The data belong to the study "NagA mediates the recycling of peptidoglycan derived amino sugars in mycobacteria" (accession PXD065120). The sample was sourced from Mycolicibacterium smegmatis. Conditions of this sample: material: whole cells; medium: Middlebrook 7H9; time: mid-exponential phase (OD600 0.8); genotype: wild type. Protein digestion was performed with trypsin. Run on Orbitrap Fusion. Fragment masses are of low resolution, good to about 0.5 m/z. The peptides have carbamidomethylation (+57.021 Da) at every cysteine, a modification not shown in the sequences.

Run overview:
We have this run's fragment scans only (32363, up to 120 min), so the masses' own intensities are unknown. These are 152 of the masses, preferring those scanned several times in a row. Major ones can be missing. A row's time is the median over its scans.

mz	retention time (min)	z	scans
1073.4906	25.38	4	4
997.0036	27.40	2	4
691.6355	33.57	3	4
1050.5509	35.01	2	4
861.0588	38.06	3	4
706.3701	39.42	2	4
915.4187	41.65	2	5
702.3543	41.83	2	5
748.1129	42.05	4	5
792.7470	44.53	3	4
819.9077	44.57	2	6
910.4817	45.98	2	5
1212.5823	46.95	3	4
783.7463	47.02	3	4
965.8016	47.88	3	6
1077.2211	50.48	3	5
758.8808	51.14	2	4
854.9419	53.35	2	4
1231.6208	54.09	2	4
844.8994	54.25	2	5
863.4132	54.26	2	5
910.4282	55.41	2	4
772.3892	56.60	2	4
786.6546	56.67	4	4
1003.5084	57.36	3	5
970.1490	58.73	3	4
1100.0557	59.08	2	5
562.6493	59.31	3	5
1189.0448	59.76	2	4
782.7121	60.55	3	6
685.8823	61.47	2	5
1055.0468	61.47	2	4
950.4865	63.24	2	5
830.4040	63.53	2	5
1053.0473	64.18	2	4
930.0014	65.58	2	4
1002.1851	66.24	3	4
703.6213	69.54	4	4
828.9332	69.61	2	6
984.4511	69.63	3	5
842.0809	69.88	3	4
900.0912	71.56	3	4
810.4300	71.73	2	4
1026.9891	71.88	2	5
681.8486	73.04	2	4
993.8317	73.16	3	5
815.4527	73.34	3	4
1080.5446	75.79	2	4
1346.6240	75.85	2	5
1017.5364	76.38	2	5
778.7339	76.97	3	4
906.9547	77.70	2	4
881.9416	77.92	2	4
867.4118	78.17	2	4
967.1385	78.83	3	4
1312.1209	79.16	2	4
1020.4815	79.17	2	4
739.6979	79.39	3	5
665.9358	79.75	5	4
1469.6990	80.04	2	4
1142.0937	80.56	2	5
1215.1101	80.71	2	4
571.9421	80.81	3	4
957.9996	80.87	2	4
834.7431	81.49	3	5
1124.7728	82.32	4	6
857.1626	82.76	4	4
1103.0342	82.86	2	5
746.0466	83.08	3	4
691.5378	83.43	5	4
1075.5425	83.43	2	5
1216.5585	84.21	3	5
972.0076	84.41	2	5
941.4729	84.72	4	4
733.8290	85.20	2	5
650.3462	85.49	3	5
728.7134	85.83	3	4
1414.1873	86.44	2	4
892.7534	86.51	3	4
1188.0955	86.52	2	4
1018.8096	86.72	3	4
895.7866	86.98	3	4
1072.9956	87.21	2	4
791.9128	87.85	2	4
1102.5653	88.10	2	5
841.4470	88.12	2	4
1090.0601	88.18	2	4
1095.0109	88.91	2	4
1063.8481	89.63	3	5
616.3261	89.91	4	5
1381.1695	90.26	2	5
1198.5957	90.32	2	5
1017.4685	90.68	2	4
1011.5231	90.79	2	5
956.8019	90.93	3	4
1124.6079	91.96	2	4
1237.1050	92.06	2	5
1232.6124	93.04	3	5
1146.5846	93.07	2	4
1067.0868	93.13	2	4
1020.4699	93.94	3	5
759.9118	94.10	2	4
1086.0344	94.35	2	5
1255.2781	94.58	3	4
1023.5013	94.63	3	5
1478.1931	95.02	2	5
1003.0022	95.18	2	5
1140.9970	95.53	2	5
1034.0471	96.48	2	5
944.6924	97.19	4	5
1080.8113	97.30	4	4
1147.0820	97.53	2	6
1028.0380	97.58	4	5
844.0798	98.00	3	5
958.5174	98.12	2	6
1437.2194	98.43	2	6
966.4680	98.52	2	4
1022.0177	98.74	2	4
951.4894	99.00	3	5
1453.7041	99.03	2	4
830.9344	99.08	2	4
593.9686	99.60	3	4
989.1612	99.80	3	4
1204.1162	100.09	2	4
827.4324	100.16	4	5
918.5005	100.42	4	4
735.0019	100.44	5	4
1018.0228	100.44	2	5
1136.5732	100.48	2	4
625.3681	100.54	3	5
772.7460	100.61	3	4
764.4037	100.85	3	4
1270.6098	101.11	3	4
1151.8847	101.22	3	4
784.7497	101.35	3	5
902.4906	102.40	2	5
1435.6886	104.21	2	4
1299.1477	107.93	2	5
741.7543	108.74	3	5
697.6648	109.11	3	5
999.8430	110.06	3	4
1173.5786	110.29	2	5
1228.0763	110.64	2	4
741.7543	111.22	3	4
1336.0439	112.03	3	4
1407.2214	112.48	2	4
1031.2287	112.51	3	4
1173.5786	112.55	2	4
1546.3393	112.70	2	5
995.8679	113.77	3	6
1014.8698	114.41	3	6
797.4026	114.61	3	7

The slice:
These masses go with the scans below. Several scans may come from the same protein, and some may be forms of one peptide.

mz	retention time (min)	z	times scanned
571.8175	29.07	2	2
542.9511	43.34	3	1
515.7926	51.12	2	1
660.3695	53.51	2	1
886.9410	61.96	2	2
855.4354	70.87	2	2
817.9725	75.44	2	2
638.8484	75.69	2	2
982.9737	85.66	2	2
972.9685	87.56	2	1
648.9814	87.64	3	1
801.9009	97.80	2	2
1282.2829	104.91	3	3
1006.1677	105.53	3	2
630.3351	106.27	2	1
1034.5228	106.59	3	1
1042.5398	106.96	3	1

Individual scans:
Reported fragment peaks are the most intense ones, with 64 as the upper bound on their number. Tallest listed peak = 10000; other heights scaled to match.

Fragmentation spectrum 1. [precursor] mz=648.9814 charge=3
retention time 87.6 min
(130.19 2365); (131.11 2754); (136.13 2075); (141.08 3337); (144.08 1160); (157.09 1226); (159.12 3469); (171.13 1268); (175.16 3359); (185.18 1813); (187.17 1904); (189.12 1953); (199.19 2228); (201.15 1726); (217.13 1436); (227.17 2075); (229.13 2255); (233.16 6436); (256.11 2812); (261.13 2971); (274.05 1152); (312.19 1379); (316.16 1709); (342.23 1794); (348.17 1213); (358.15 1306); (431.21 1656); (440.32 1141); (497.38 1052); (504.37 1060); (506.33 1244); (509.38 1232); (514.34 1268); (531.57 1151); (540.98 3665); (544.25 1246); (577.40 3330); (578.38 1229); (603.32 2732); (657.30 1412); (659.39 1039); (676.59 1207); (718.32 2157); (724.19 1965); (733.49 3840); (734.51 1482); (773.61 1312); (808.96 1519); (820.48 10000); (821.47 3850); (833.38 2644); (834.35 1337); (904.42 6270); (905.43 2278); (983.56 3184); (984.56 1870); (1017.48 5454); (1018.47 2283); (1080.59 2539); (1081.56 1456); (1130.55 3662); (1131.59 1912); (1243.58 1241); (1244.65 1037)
What it could be: {"GTDAEDLLLLADDYQHR": "99%"}
Source protein: Tripeptidyl-peptidase B Serine peptidase MEROPS family S33 (MSMEI_4194, I7GBS9)
Labelled peaks: 904.42: y7 | 1017.48: y8 | 1130.55: y9 | 159.12: b2 | 175.16: y1 | 141.08: b2-18 | 256.11: b3-18 | 131.11: a2 | 603.32: y4 | 833.38: y6 | 1018.47: y8+i | 905.43: y7+i | 718.32: y5 | 136.13: Y immonium | 1131.59: y9+i | 312.19: y2 | 834.35: y6+i | 1243.58: y10 | 509.38: y8(2+) | 274.05: b3 | 440.32: y3 | 1244.65: y10+i

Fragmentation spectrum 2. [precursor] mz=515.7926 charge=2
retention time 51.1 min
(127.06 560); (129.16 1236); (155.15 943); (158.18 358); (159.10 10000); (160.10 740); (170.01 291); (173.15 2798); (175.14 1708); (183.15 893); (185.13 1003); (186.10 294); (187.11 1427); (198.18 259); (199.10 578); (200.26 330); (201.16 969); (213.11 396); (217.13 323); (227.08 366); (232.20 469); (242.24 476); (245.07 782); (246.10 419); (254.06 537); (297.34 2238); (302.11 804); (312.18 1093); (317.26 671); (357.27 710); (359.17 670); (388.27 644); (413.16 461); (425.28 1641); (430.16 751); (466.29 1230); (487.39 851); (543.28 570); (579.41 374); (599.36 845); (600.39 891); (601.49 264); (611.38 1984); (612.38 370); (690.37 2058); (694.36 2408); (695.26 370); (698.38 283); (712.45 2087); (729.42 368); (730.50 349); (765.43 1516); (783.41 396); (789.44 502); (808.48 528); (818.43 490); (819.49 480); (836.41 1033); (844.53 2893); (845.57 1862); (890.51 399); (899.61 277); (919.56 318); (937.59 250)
What it could be: {"SVDEIVAAVK": "99%"}
Source protein: Amidohydrolase family protein (MSMEG_0445, A0QPM0)
Labelled peaks: 159.10: a2 | 844.53: y8 | 712.45: y7-17 | 845.57: y8+i | 187.11: b2 | 129.16: y1-18 | 600.39: y6 | 487.39: y5 | 302.11: b3 | 317.26: y3 | 388.27: y4 | 413.16: b4-18 | 729.42: y7 | 601.49: y6+i

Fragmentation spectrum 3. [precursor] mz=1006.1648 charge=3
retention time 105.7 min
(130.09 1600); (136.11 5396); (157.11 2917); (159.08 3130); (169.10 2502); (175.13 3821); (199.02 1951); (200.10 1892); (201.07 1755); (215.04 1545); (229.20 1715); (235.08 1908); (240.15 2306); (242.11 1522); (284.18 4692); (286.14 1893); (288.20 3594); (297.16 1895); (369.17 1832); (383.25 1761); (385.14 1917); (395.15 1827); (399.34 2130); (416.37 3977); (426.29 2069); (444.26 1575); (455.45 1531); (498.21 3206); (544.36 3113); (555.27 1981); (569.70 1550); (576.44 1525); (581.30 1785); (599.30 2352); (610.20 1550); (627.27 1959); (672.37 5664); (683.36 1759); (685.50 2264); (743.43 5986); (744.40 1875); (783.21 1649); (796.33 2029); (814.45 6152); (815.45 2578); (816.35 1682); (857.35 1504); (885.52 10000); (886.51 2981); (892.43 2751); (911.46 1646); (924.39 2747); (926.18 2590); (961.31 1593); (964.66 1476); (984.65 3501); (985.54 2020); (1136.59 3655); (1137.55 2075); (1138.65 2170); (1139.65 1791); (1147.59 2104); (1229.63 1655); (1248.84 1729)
What it could be: {"GVTWVQDAWVEPADVDTYVAAAQQGALR": "99%"}
Source protein: Amidohydrolase family protein (MSMEG_0445, A0QPM0)
Labelled peaks: 885.52: y9 | 814.45: y8 | 743.43: y7 | 672.37: y6 | 136.11: Y immonium | 416.37: y4 | 175.13: y1 | 288.20: y2 | 984.65: y10 | 159.08: W immonium | 544.36: y5 | 886.51: y9+i | 157.11: b2 | 815.45: y8+i | 240.15: b3-18 | 1147.59: y11 | 426.29: b4-18 | 985.54: y10+i | 744.40: y7+i | 444.26: b4 | 857.35: b8

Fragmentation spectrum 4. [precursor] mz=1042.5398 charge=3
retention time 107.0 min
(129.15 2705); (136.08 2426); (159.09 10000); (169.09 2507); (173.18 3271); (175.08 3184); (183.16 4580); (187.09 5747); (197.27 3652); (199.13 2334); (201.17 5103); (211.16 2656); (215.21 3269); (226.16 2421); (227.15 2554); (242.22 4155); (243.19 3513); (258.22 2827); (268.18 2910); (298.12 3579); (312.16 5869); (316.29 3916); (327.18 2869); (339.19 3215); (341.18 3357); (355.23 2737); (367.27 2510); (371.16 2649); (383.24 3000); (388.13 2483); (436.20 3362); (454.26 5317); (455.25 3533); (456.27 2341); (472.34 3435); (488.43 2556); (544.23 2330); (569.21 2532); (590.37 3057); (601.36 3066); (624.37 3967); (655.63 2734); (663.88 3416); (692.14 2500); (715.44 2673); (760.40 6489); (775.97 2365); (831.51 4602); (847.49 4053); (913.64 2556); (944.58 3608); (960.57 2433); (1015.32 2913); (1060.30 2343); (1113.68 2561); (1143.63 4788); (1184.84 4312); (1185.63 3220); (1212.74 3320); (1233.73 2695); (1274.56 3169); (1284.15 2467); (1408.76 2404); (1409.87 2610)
What it could be: {"IGALFVNPGGPGASAVDTVAGMGAALAGTEIGQR": "90%"}
Source protein: Tripeptidyl-peptidase B Serine peptidase MEROPS family S33 (MSMEI_4194, I7GBS9)
Labelled peaks: 760.40: y7 | 1143.63: y12 | 831.51: y8 | 242.22: b3 | 944.58: y9 | 175.08: y1 | 1274.56: y13 | 601.36: b6 | 355.23: b4 | 655.63: b15(2+) | 715.44: b7 | 1409.87: b16+i | 1408.76: b16

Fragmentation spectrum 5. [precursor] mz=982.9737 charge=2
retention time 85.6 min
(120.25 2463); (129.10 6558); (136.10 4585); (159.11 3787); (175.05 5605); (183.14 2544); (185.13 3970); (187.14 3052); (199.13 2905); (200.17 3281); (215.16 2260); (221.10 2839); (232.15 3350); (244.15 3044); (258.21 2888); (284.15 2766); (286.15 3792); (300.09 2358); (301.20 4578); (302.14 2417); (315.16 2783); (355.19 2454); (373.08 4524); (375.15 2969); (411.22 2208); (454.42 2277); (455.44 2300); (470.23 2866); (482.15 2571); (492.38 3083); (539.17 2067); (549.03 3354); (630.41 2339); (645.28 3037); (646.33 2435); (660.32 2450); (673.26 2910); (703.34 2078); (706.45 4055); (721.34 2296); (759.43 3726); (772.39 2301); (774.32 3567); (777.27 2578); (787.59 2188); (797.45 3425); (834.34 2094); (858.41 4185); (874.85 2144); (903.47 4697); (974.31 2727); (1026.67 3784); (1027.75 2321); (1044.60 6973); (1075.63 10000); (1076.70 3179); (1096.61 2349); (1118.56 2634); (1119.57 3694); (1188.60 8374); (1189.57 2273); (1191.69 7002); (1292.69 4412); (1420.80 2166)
What it could be: {"AWDYHTFWVNSAALQR": "99%"}
Source protein: Amidohydrolase family protein (MSMEG_0445, A0QPM0)
Labelled peaks: 1191.69: y10 | 1044.60: y9 | 175.05: y1 | 903.47: b7-18 | 136.10: Y immonium | 373.08: b3 | 1292.69: y11 | 858.41: y8 | 159.11: W immonium | 759.43: y7 | 774.32: b6 | 645.28: y6 | 673.26: b5 | 258.21: b2 | 470.23: y4-17 | 974.31: precursor-18(2+) | 120.25: F immonium | 355.19: b3-18

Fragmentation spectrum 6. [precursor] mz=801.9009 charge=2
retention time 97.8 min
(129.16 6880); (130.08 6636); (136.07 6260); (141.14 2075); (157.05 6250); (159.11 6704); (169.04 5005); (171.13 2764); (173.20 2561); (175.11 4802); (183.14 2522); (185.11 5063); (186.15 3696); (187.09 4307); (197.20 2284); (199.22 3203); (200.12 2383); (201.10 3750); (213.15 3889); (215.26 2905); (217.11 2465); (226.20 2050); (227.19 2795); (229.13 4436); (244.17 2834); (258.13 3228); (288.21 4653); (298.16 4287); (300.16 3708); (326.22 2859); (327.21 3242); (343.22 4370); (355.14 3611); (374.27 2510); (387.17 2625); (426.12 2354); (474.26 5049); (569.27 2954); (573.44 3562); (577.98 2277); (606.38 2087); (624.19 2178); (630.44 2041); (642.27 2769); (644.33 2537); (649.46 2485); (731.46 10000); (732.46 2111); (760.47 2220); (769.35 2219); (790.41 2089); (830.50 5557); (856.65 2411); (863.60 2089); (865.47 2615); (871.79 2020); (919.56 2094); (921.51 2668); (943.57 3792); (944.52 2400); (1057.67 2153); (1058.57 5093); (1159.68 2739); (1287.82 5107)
What it could be: {"EWGATDLVSAVMPAR": "99%"}
Source protein: Amidohydrolase family protein (MSMEG_0445, A0QPM0)
Labelled peaks: 731.46: y7 | 159.11: W immonium | 157.05: y1-18 | 830.50: y8 | 1287.82: y13 | 1058.57: y10 | 474.26: y4 | 175.11: y1 | 288.21: a2 | 343.22: y3 | 298.16: b2-18 | 943.57: y9 | 355.14: b3-18 | 573.44: y5 | 326.22: y3-17 | 642.27: b6-18 | 1159.68: y11 | 644.33: y6 or y13(2+) | 944.52: y9+i | 426.12: b4-18 | 732.46: y7+i

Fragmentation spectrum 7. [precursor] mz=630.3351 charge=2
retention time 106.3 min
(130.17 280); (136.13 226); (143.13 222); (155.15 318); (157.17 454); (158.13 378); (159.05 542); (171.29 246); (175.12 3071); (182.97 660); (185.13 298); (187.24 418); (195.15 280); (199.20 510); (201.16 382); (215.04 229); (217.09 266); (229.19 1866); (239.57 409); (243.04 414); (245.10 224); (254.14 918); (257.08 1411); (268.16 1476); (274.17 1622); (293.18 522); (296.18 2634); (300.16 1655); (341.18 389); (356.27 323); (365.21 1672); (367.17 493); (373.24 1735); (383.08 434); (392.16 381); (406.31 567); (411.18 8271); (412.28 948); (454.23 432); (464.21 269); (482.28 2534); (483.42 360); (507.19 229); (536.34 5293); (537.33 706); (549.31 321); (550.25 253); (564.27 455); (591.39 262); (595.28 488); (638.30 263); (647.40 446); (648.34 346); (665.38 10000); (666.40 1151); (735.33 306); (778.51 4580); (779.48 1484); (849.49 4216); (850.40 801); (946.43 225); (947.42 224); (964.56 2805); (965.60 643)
What it could be: {"(pyro)-QALDAIEYVVR": "99%"}
Source protein: Amidohydrolase family protein (MSMEG_0445, A0QPM0)
Labelled peaks: 665.38: y5 | 411.18: b4 | 536.34: y4 | 778.51: y6 | 849.49: y7 | 175.12: y1 | 964.56: y8 | 296.18: b3 | 482.28: b5 | 373.24: y3 | 274.17: y2 | 779.48: y6+i | 268.16: a3 | 257.08: y2-17 | 666.40: y5+i | 412.28: b4+i | 850.40: y7+i | 537.33: y4+i | 965.60: y8+i | 595.28: b6 | 157.17: y1-18 | 647.40: y5-18 | 454.23: a5 | 483.42: b5+i | 356.27: y3-17 | 155.15: a2 | 464.21: b5-18 | 136.13: Y immonium | 946.43: y8-18

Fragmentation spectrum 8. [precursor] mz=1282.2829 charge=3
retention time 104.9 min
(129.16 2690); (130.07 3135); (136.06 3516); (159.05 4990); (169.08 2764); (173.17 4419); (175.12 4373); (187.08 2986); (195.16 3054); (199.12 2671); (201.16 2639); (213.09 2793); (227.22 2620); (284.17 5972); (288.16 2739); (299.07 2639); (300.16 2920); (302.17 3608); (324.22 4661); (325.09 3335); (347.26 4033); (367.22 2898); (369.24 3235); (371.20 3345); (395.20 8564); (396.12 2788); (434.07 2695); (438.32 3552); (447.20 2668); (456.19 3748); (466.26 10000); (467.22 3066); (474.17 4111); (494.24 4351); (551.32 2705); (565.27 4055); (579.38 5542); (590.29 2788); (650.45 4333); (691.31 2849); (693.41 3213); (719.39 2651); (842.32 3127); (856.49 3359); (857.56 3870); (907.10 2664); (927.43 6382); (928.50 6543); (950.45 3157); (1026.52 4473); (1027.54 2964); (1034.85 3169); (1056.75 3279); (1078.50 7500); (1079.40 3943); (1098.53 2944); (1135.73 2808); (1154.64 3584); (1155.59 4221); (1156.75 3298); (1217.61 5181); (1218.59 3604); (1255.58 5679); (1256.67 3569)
What it could be: {"TADGEPEGGWTPHEILPPEAALASYTGAVAYQAFAEK": "90%"}
Source protein: Amidohydrolase family protein (MSMEG_0445, A0QPM0)
Labelled peaks: 1078.50: b21(2+) or y21(2+) | 927.43: y8 | 1255.58: y12 | 159.05: W immonium | 1026.52: y9 | 173.17: b2 | 494.24: y4 | 474.17: b5 | 565.27: y5 | 347.26: y3 | 456.19: b5-18 | 1154.64: y11 | 1256.67: y12+i | 136.06: Y immonium | 856.49: y7 | 693.41: y6 | 1027.54: y9+i | 288.16: b3 | 551.32: b11(2+) | 129.16: y1-18

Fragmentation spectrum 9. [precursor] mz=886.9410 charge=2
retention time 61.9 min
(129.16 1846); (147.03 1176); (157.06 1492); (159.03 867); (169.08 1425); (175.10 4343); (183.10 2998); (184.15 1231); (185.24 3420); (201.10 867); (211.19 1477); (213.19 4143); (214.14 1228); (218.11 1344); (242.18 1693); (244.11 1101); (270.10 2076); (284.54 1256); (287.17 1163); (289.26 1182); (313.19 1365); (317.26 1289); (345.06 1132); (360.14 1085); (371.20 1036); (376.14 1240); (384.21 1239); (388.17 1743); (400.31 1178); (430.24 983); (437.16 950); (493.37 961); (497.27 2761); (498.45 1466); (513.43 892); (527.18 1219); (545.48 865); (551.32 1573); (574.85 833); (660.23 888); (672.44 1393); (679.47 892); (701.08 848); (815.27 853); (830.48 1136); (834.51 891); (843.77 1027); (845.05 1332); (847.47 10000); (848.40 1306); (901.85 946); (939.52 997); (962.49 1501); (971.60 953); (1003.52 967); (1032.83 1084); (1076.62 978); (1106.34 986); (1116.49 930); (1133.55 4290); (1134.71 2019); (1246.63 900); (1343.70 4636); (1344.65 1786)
What it could be: {"LVGCPLGNDPAQYVNR": "99%"}
Source protein: Tripeptidyl-peptidase B Serine peptidase MEROPS family S33 (MSMEI_4194, I7GBS9)
Labelled peaks: 847.47: y7 | 1343.70: y12 | 175.10: y1 | 1133.55: y10 | 213.19: b2 | 185.24: a2 | 270.10: b3 | 1134.71: y10+i | 1344.65: y12+i | 388.17: y3 | 242.18: a3 | 551.32: y4 | 962.49: y8 | 157.06: y1-18 | 672.44: y12(2+) | 848.40: y7+i | 527.18: b5 | 289.26: y2 | 830.48: y7-17 or y15(2+) | 371.20: y3-17 | 430.24: b4 | 1076.62: y9 or b11-18 | 1116.49: y10-17 | 1246.63: y11 | 679.47: b7-18 or y5

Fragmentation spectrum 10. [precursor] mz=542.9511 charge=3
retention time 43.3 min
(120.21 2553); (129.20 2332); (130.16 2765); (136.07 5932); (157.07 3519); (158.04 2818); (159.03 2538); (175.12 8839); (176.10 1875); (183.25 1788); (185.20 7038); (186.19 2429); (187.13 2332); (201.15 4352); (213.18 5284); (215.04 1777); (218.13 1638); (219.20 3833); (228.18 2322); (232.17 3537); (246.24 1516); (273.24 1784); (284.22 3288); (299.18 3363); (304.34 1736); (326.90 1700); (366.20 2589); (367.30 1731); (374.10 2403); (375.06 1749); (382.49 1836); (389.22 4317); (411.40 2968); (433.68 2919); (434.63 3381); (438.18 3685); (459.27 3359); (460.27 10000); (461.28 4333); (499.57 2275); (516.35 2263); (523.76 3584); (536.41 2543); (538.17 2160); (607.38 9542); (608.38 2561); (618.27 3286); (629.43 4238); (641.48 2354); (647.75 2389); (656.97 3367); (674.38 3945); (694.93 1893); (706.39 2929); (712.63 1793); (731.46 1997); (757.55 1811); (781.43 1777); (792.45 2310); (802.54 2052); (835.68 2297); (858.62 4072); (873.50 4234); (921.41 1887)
What it could be: {"IAHHLGYEVFAVDR": "99%"}
Source protein: Alcohol dehydrogenase GroES-like protein (MSMEI_6438, I7GGK5)
Labelled peaks: 460.27: y4 | 607.38: y5 | 175.12: y1 | 185.20: b2 | 136.07: Y immonium | 389.22: y3 | 629.43: b6 | 157.07: a2 or y1-18 | 459.27: b4 | 706.39: y6 | 608.38: y5+i | 120.21: F immonium | 792.45: b7 | 921.41: b8 | 757.55: y13(2+)

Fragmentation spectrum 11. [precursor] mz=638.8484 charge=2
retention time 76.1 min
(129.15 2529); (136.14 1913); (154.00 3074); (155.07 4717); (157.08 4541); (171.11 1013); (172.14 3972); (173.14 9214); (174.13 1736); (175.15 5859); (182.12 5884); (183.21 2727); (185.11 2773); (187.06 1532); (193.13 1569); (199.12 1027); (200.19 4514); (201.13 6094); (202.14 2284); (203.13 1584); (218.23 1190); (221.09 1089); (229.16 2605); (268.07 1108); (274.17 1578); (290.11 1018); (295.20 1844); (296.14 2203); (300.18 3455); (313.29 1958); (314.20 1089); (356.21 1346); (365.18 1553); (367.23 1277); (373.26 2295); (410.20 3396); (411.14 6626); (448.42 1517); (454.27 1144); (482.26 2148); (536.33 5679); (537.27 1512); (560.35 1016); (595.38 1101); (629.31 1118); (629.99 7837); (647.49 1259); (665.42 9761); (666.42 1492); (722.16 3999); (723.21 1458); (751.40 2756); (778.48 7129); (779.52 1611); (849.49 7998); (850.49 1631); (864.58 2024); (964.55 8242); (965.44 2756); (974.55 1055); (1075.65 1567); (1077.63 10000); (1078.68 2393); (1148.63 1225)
Relative to scan 7, the neutral mass is about 17.03 Da heavier. Shared peaks include scan 7's y1, y2, y3, y4, y5, y6, y7 and y8. Shifted by that mass: that scan's b3 to 313.29.
What it could be: {"QALDAIEYVVR": "99%"}
Source protein: Amidohydrolase family protein (MSMEG_0445, A0QPM0)
Labelled peaks: 1077.63: y9 | 665.42: y5 | 964.55: y8 | 849.49: y7 | 629.99: precursor-18(2+) | 778.48: y6 | 411.14: b4-17 | 182.12: b2-18 | 175.15: y1 | 536.33: y4 | 157.08: y1-18 | 200.19: b2 | 172.14: a2 | 410.20: b4-18 | 965.44: y8+i | 1078.68: y9+i | 373.26: y3 | 296.14: b3-17 | 482.26: b5-17 | 313.29: b3 | 136.14: Y immonium | 295.20: b3-18 | 850.49: y7+i | 779.52: y6+i | 274.17: y2 | 537.27: y4+i | 666.42: y5+i | 356.21: y3-17 | 1148.63: y10 | 595.38: b6-17

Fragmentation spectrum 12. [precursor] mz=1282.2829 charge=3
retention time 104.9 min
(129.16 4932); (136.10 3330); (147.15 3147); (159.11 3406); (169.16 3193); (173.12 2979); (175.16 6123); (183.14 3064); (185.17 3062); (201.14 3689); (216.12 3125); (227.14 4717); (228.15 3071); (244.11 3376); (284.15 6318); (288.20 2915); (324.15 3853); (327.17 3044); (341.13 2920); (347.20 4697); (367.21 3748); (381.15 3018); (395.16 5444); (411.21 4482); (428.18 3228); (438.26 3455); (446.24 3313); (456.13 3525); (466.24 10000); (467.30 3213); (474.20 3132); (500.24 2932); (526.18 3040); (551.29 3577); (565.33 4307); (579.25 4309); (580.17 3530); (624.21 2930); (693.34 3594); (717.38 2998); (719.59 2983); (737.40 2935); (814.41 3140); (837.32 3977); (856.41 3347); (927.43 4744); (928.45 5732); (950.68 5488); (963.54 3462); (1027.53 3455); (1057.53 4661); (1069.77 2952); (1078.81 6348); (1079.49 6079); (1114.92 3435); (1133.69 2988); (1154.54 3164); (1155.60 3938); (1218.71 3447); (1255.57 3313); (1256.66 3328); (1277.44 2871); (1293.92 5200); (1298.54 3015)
The same precursor as scan 8 and at about the same time. Shared peaks include scan 8's b5, y3, y5, y6, y7, y8, y11 and y12.
What it could be: {"TADGEPEGGWTPHEILPPEAALASYTGAVAYQAFAEK": "90%"}
Source protein: Amidohydrolase family protein (MSMEG_0445, A0QPM0)
Labelled peaks: 129.16: y1-18 | 927.43: y8 | 347.20: y3 | 565.33: y5 | 693.34: y6 | 159.11: W immonium | 856.41: y7 | 136.10: Y immonium | 1255.57: y12 | 1154.54: y11 | 147.15: y1 | 814.41: b9 | 474.20: b5 | 173.12: b2 | 1069.77: b21-18(2+) or y21-17(2+) | 288.20: b3

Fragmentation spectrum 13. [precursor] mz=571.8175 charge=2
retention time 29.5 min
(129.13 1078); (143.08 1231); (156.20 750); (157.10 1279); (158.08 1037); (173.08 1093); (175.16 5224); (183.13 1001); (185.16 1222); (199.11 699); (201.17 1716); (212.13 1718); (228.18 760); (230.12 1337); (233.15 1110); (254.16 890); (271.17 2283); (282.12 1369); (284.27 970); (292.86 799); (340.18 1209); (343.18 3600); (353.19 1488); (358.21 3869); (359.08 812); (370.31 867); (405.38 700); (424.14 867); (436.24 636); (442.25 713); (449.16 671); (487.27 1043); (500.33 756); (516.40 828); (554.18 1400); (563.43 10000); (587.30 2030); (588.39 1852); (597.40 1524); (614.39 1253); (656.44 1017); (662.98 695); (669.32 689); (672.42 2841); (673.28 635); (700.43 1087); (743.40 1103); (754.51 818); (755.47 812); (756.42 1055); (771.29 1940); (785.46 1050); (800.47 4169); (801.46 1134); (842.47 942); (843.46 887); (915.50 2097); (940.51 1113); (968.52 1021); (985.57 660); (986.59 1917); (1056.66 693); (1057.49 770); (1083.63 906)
What it could be: {"RADGSPLGTLR": "99%"}
Source protein: Amidohydrolase family protein (MSMEG_0445, A0QPM0)
Labelled peaks: 175.16: y1 | 800.47: y8 | 343.18: b3 | 271.17: y2-17 or y5-18(2+) | 915.50: y9 | 986.59: y10 | 157.10: y1-18 | 801.46: y8+i | 940.51: a10 | 743.40: y7 | 129.13: a1 | 487.27: b5 | 968.52: b10 | 656.44: y6 | 754.51: b8 | 292.86: b6(2+) | 228.18: b2 | 669.32: a7 | 449.16: y9-18(2+)

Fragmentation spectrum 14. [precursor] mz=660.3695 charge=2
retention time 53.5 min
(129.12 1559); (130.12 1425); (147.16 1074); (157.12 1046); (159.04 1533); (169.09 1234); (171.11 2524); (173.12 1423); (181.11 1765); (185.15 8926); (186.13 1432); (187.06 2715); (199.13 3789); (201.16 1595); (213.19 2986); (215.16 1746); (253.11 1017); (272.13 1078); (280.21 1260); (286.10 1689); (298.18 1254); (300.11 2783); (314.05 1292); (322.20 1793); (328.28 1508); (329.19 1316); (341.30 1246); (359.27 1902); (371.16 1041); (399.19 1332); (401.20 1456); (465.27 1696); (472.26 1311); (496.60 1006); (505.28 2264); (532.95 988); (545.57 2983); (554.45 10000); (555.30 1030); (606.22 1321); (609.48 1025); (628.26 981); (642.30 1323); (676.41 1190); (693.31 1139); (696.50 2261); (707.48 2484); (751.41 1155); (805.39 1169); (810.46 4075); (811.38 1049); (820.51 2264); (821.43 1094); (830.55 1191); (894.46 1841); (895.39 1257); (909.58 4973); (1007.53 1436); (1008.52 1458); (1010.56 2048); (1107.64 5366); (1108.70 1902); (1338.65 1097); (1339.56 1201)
What it could be: {"IVPTVNSSTVFR": "99%"}
Source protein: Amidohydrolase family protein (MSMEG_0445, A0QPM0)
Labelled peaks: 554.45: y10(2+) | 185.15: a2 | 1107.64: y10 | 909.58: y8 | 810.46: y7 | 213.19: b2 | 505.28: y4-17 | 696.50: y6 | 1010.56: y9 | 1108.70: y10+i | 322.20: y2 | 811.38: y7+i | 157.12: y1-18 | 609.48: y5

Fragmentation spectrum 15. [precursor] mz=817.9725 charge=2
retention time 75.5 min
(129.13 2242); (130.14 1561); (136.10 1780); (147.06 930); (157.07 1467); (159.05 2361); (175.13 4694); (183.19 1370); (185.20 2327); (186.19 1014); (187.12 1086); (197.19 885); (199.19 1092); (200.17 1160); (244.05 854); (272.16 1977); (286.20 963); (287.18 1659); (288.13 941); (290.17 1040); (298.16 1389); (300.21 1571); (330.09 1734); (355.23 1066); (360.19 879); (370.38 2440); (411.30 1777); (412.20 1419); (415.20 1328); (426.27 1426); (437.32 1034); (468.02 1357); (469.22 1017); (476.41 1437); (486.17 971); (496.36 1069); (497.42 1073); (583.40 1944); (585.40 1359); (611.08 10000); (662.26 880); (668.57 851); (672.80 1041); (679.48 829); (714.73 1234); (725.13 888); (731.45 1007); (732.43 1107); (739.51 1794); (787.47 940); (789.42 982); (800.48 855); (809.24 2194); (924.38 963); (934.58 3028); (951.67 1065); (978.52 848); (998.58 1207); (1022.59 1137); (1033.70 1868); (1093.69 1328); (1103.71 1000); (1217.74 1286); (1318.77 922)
What it could be: {"WLDAVVPDRPVVLR": "99%"}
Source protein: Amidohydrolase family protein (MSMEG_0445, A0QPM0)
Labelled peaks: 611.08: y11(2+) | 175.13: y1 | 934.58: y8-17 | 809.24: precursor-18(2+) | 272.16: a2 | 583.40: y5 | 739.51: y6 | 300.21: b2 | 157.07: y1-18 | 476.41: y8(2+) | 585.40: b5 | 415.20: b3 | 951.67: y8 | 486.17: b4 | 1318.77: y12-17 | 725.13: y13(2+) | 668.57: y12(2+)

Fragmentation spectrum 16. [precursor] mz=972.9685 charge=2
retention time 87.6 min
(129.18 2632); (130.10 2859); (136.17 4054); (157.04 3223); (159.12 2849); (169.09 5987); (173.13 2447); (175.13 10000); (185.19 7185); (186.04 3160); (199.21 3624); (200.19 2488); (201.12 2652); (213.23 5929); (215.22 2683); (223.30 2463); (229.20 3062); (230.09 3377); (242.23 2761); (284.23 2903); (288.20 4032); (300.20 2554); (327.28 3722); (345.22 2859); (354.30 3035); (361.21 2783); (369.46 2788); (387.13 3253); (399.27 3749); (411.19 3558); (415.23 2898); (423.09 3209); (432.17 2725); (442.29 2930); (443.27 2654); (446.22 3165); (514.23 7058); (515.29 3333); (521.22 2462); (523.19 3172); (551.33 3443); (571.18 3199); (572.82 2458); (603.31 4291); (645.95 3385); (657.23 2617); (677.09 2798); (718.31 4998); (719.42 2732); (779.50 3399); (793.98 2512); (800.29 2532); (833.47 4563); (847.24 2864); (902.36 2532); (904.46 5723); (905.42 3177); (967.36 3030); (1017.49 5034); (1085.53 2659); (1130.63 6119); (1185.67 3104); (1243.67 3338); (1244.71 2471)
The same neutral mass as scan 1, at another charge and at about the same time. Recurring here: that scan's y1, y4, y5, y6, y7, y8, y9 and y10.
What it could be: {"GTDAEDLLLLADDYQHR": "98%"}
Source protein: Tripeptidyl-peptidase B Serine peptidase MEROPS family S33 (MSMEI_4194, I7GBS9)
Labelled peaks: 175.13: y1 | 1130.63: y9 | 904.46: y7 | 1017.49: y8 | 718.31: y5 | 833.47: y6 | 603.31: y4 | 136.17: Y immonium | 1243.67: y10 | 157.04: y1-18 | 571.18: b6-18 | 905.42: y7+i | 446.22: a5 | 345.22: b4 | 159.12: b2 | 719.42: y5+i | 1244.71: y10+i

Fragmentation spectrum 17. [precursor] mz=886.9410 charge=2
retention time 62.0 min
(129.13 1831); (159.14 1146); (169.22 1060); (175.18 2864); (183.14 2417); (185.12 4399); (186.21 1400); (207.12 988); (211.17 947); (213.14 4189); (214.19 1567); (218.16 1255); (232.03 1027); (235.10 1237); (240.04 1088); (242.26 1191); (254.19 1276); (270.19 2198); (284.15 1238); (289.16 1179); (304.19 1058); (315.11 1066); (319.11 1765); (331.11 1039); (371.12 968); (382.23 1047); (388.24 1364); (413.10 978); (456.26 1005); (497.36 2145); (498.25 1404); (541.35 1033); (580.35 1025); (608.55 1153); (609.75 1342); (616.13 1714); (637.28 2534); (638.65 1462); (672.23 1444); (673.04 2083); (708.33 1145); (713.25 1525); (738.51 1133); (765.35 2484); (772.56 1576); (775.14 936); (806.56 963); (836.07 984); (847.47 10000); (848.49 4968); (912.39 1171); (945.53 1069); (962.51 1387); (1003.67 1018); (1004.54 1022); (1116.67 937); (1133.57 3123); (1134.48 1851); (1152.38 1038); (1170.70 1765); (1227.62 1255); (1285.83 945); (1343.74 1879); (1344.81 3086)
Same precursor as scan 9 and at about the same time. Shared peaks include that scan's b3, y1, y2, y3, y7, y8, y10 and y12.
What it could be: {"LVGCPLGNDPAQYVNR": "99%"}
Source protein: Tripeptidyl-peptidase B Serine peptidase MEROPS family S33 (MSMEI_4194, I7GBS9)
Labelled peaks: 847.47: y7 | 848.49: y7+i | 185.12: a2 | 213.14: b2 | 1133.57: y10 | 175.18: y1 | 270.19: b3 | 1343.74: y12 | 1134.48: y10+i | 962.51: y8 | 388.24: y3 | 242.26: a3 | 289.16: y2

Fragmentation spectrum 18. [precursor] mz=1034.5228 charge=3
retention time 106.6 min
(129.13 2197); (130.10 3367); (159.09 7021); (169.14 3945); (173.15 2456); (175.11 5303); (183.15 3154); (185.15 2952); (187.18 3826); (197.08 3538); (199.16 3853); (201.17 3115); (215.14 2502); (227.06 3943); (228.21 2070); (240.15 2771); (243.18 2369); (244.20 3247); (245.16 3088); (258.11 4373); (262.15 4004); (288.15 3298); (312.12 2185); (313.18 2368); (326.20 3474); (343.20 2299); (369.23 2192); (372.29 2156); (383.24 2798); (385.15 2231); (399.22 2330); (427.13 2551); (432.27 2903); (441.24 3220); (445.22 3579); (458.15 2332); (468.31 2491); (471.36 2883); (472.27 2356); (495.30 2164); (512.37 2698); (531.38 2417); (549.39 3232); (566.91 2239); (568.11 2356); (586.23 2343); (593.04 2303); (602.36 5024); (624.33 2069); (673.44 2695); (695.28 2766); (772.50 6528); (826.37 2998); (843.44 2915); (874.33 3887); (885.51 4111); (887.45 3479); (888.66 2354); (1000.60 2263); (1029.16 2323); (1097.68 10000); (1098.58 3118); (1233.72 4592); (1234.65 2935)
What it could be: {"SLENSGAALAFGSDWPVSSGAPLDGIAVAVSR": "90%"}
Source protein: Amidohydrolase family protein (MSMEG_0445, A0QPM0)
Labelled peaks: 1097.68: y11 | 159.09: W immonium | 772.50: y8 | 175.11: y1 | 602.36: y6 | 262.15: y2 | 887.45: y9 | 549.39: y11(2+) | 183.15: b2-18 | 1098.58: y11+i | 201.17: b2 | 826.37: b9-17 | 843.44: b9 | 432.27: y4 | 427.13: b4-17 | 173.15: a2 | 343.20: y3-18 | 1000.60: y10 | 312.12: b3-18

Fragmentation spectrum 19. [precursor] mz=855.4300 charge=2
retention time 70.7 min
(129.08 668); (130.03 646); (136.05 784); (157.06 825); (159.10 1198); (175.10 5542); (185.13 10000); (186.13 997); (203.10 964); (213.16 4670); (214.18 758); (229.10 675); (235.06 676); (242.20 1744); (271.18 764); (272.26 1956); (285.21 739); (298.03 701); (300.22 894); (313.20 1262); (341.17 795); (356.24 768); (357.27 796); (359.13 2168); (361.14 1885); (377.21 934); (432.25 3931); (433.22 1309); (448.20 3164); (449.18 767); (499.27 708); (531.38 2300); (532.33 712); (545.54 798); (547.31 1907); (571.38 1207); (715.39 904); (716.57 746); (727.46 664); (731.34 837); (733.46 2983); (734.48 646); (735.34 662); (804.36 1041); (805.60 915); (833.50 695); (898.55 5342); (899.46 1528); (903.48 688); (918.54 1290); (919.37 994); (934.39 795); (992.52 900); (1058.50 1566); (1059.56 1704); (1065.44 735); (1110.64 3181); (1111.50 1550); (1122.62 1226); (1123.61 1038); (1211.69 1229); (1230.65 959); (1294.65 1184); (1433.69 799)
What it could be: {"AGIAADTPDPVMGEIPR": "99%"}
Source protein: Amidohydrolase family protein (MSMEG_0445, A0QPM0)
Labelled peaks: 175.10: y1 | 898.55: y8 | 1110.64: y10 | 272.26: y2 | 242.20: b3 | 1111.50: y10+i | 899.46: y8+i | 313.20: b4 | 1211.69: y11 | 571.38: y5 | 356.24: a5 | 285.21: a4 | 499.27: b6 | 129.08: b2

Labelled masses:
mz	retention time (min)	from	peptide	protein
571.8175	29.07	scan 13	RADGSPLGTLR	Amidohydrolase family protein (A0QPM0)
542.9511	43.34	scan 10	IAHHLGYEVFAVDR	Alcohol dehydrogenase GroES-like protein (I7GGK5)
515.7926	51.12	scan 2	SVDEIVAAVK	Amidohydrolase family protein (A0QPM0)
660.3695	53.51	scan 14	IVPTVNSSTVFR	Amidohydrolase family protein (A0QPM0)
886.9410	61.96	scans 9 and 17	LVGCPLGNDPAQYVNR	Tripeptidyl-peptidase B Serine peptidase MEROPS family S33 (I7GBS9)
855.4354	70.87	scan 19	AGIAADTPDPVMGEIPR	Amidohydrolase family protein (A0QPM0)
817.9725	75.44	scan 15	WLDAVVPDRPVVLR	Amidohydrolase family protein (A0QPM0)
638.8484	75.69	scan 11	QALDAIEYVVR	Amidohydrolase family protein (A0QPM0)
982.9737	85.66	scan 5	AWDYHTFWVNSAALQR	Amidohydrolase family protein (A0QPM0)
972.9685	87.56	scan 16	GTDAEDLLLLADDYQHR	Tripeptidyl-peptidase B Serine peptidase MEROPS family S33 (I7GBS9)
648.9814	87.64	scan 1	GTDAEDLLLLADDYQHR	Tripeptidyl-peptidase B Serine peptidase MEROPS family S33 (I7GBS9)
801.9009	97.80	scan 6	EWGATDLVSAVMPAR	Amidohydrolase family protein (A0QPM0)
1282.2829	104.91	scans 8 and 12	TADGEPEGGWTPHEILPPEAALASYTGAVAYQAFAEK	Amidohydrolase family protein (A0QPM0)
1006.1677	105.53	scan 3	GVTWVQDAWVEPADVDTYVAAAQQGALR	Amidohydrolase family protein (A0QPM0)
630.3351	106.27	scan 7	(pyro)-QALDAIEYVVR	Amidohydrolase family protein (A0QPM0)
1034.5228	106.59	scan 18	SLENSGAALAFGSDWPVSSGAPLDGIAVAVSR	Amidohydrolase family protein (A0QPM0)
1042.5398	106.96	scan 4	IGALFVNPGGPGASAVDTVAGMGAALAGTEIGQR	Tripeptidyl-peptidase B Serine peptidase MEROPS family S33 (I7GBS9)

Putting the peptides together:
- Scans 1, 4, 9, 16 and 17: 3 peptides of Tripeptidyl-peptidase B Serine peptidase MEROPS family S33 (MSMEI_4194, I7GBS9). These scans cover residues 102-135, 287-302 and 355-371 of its 516 residues.
- Scans 2, 3, 5, 6, 7, 8, 11, 12, 13, 14, 15, 18 and 19: 11 peptides of Amidohydrolase family protein (MSMEG_0445, A0QPM0). These scans cover residues 5-16, 90-99, 130-202, 222-249, 352-362, 428-459 and 461-497 of its 545 residues.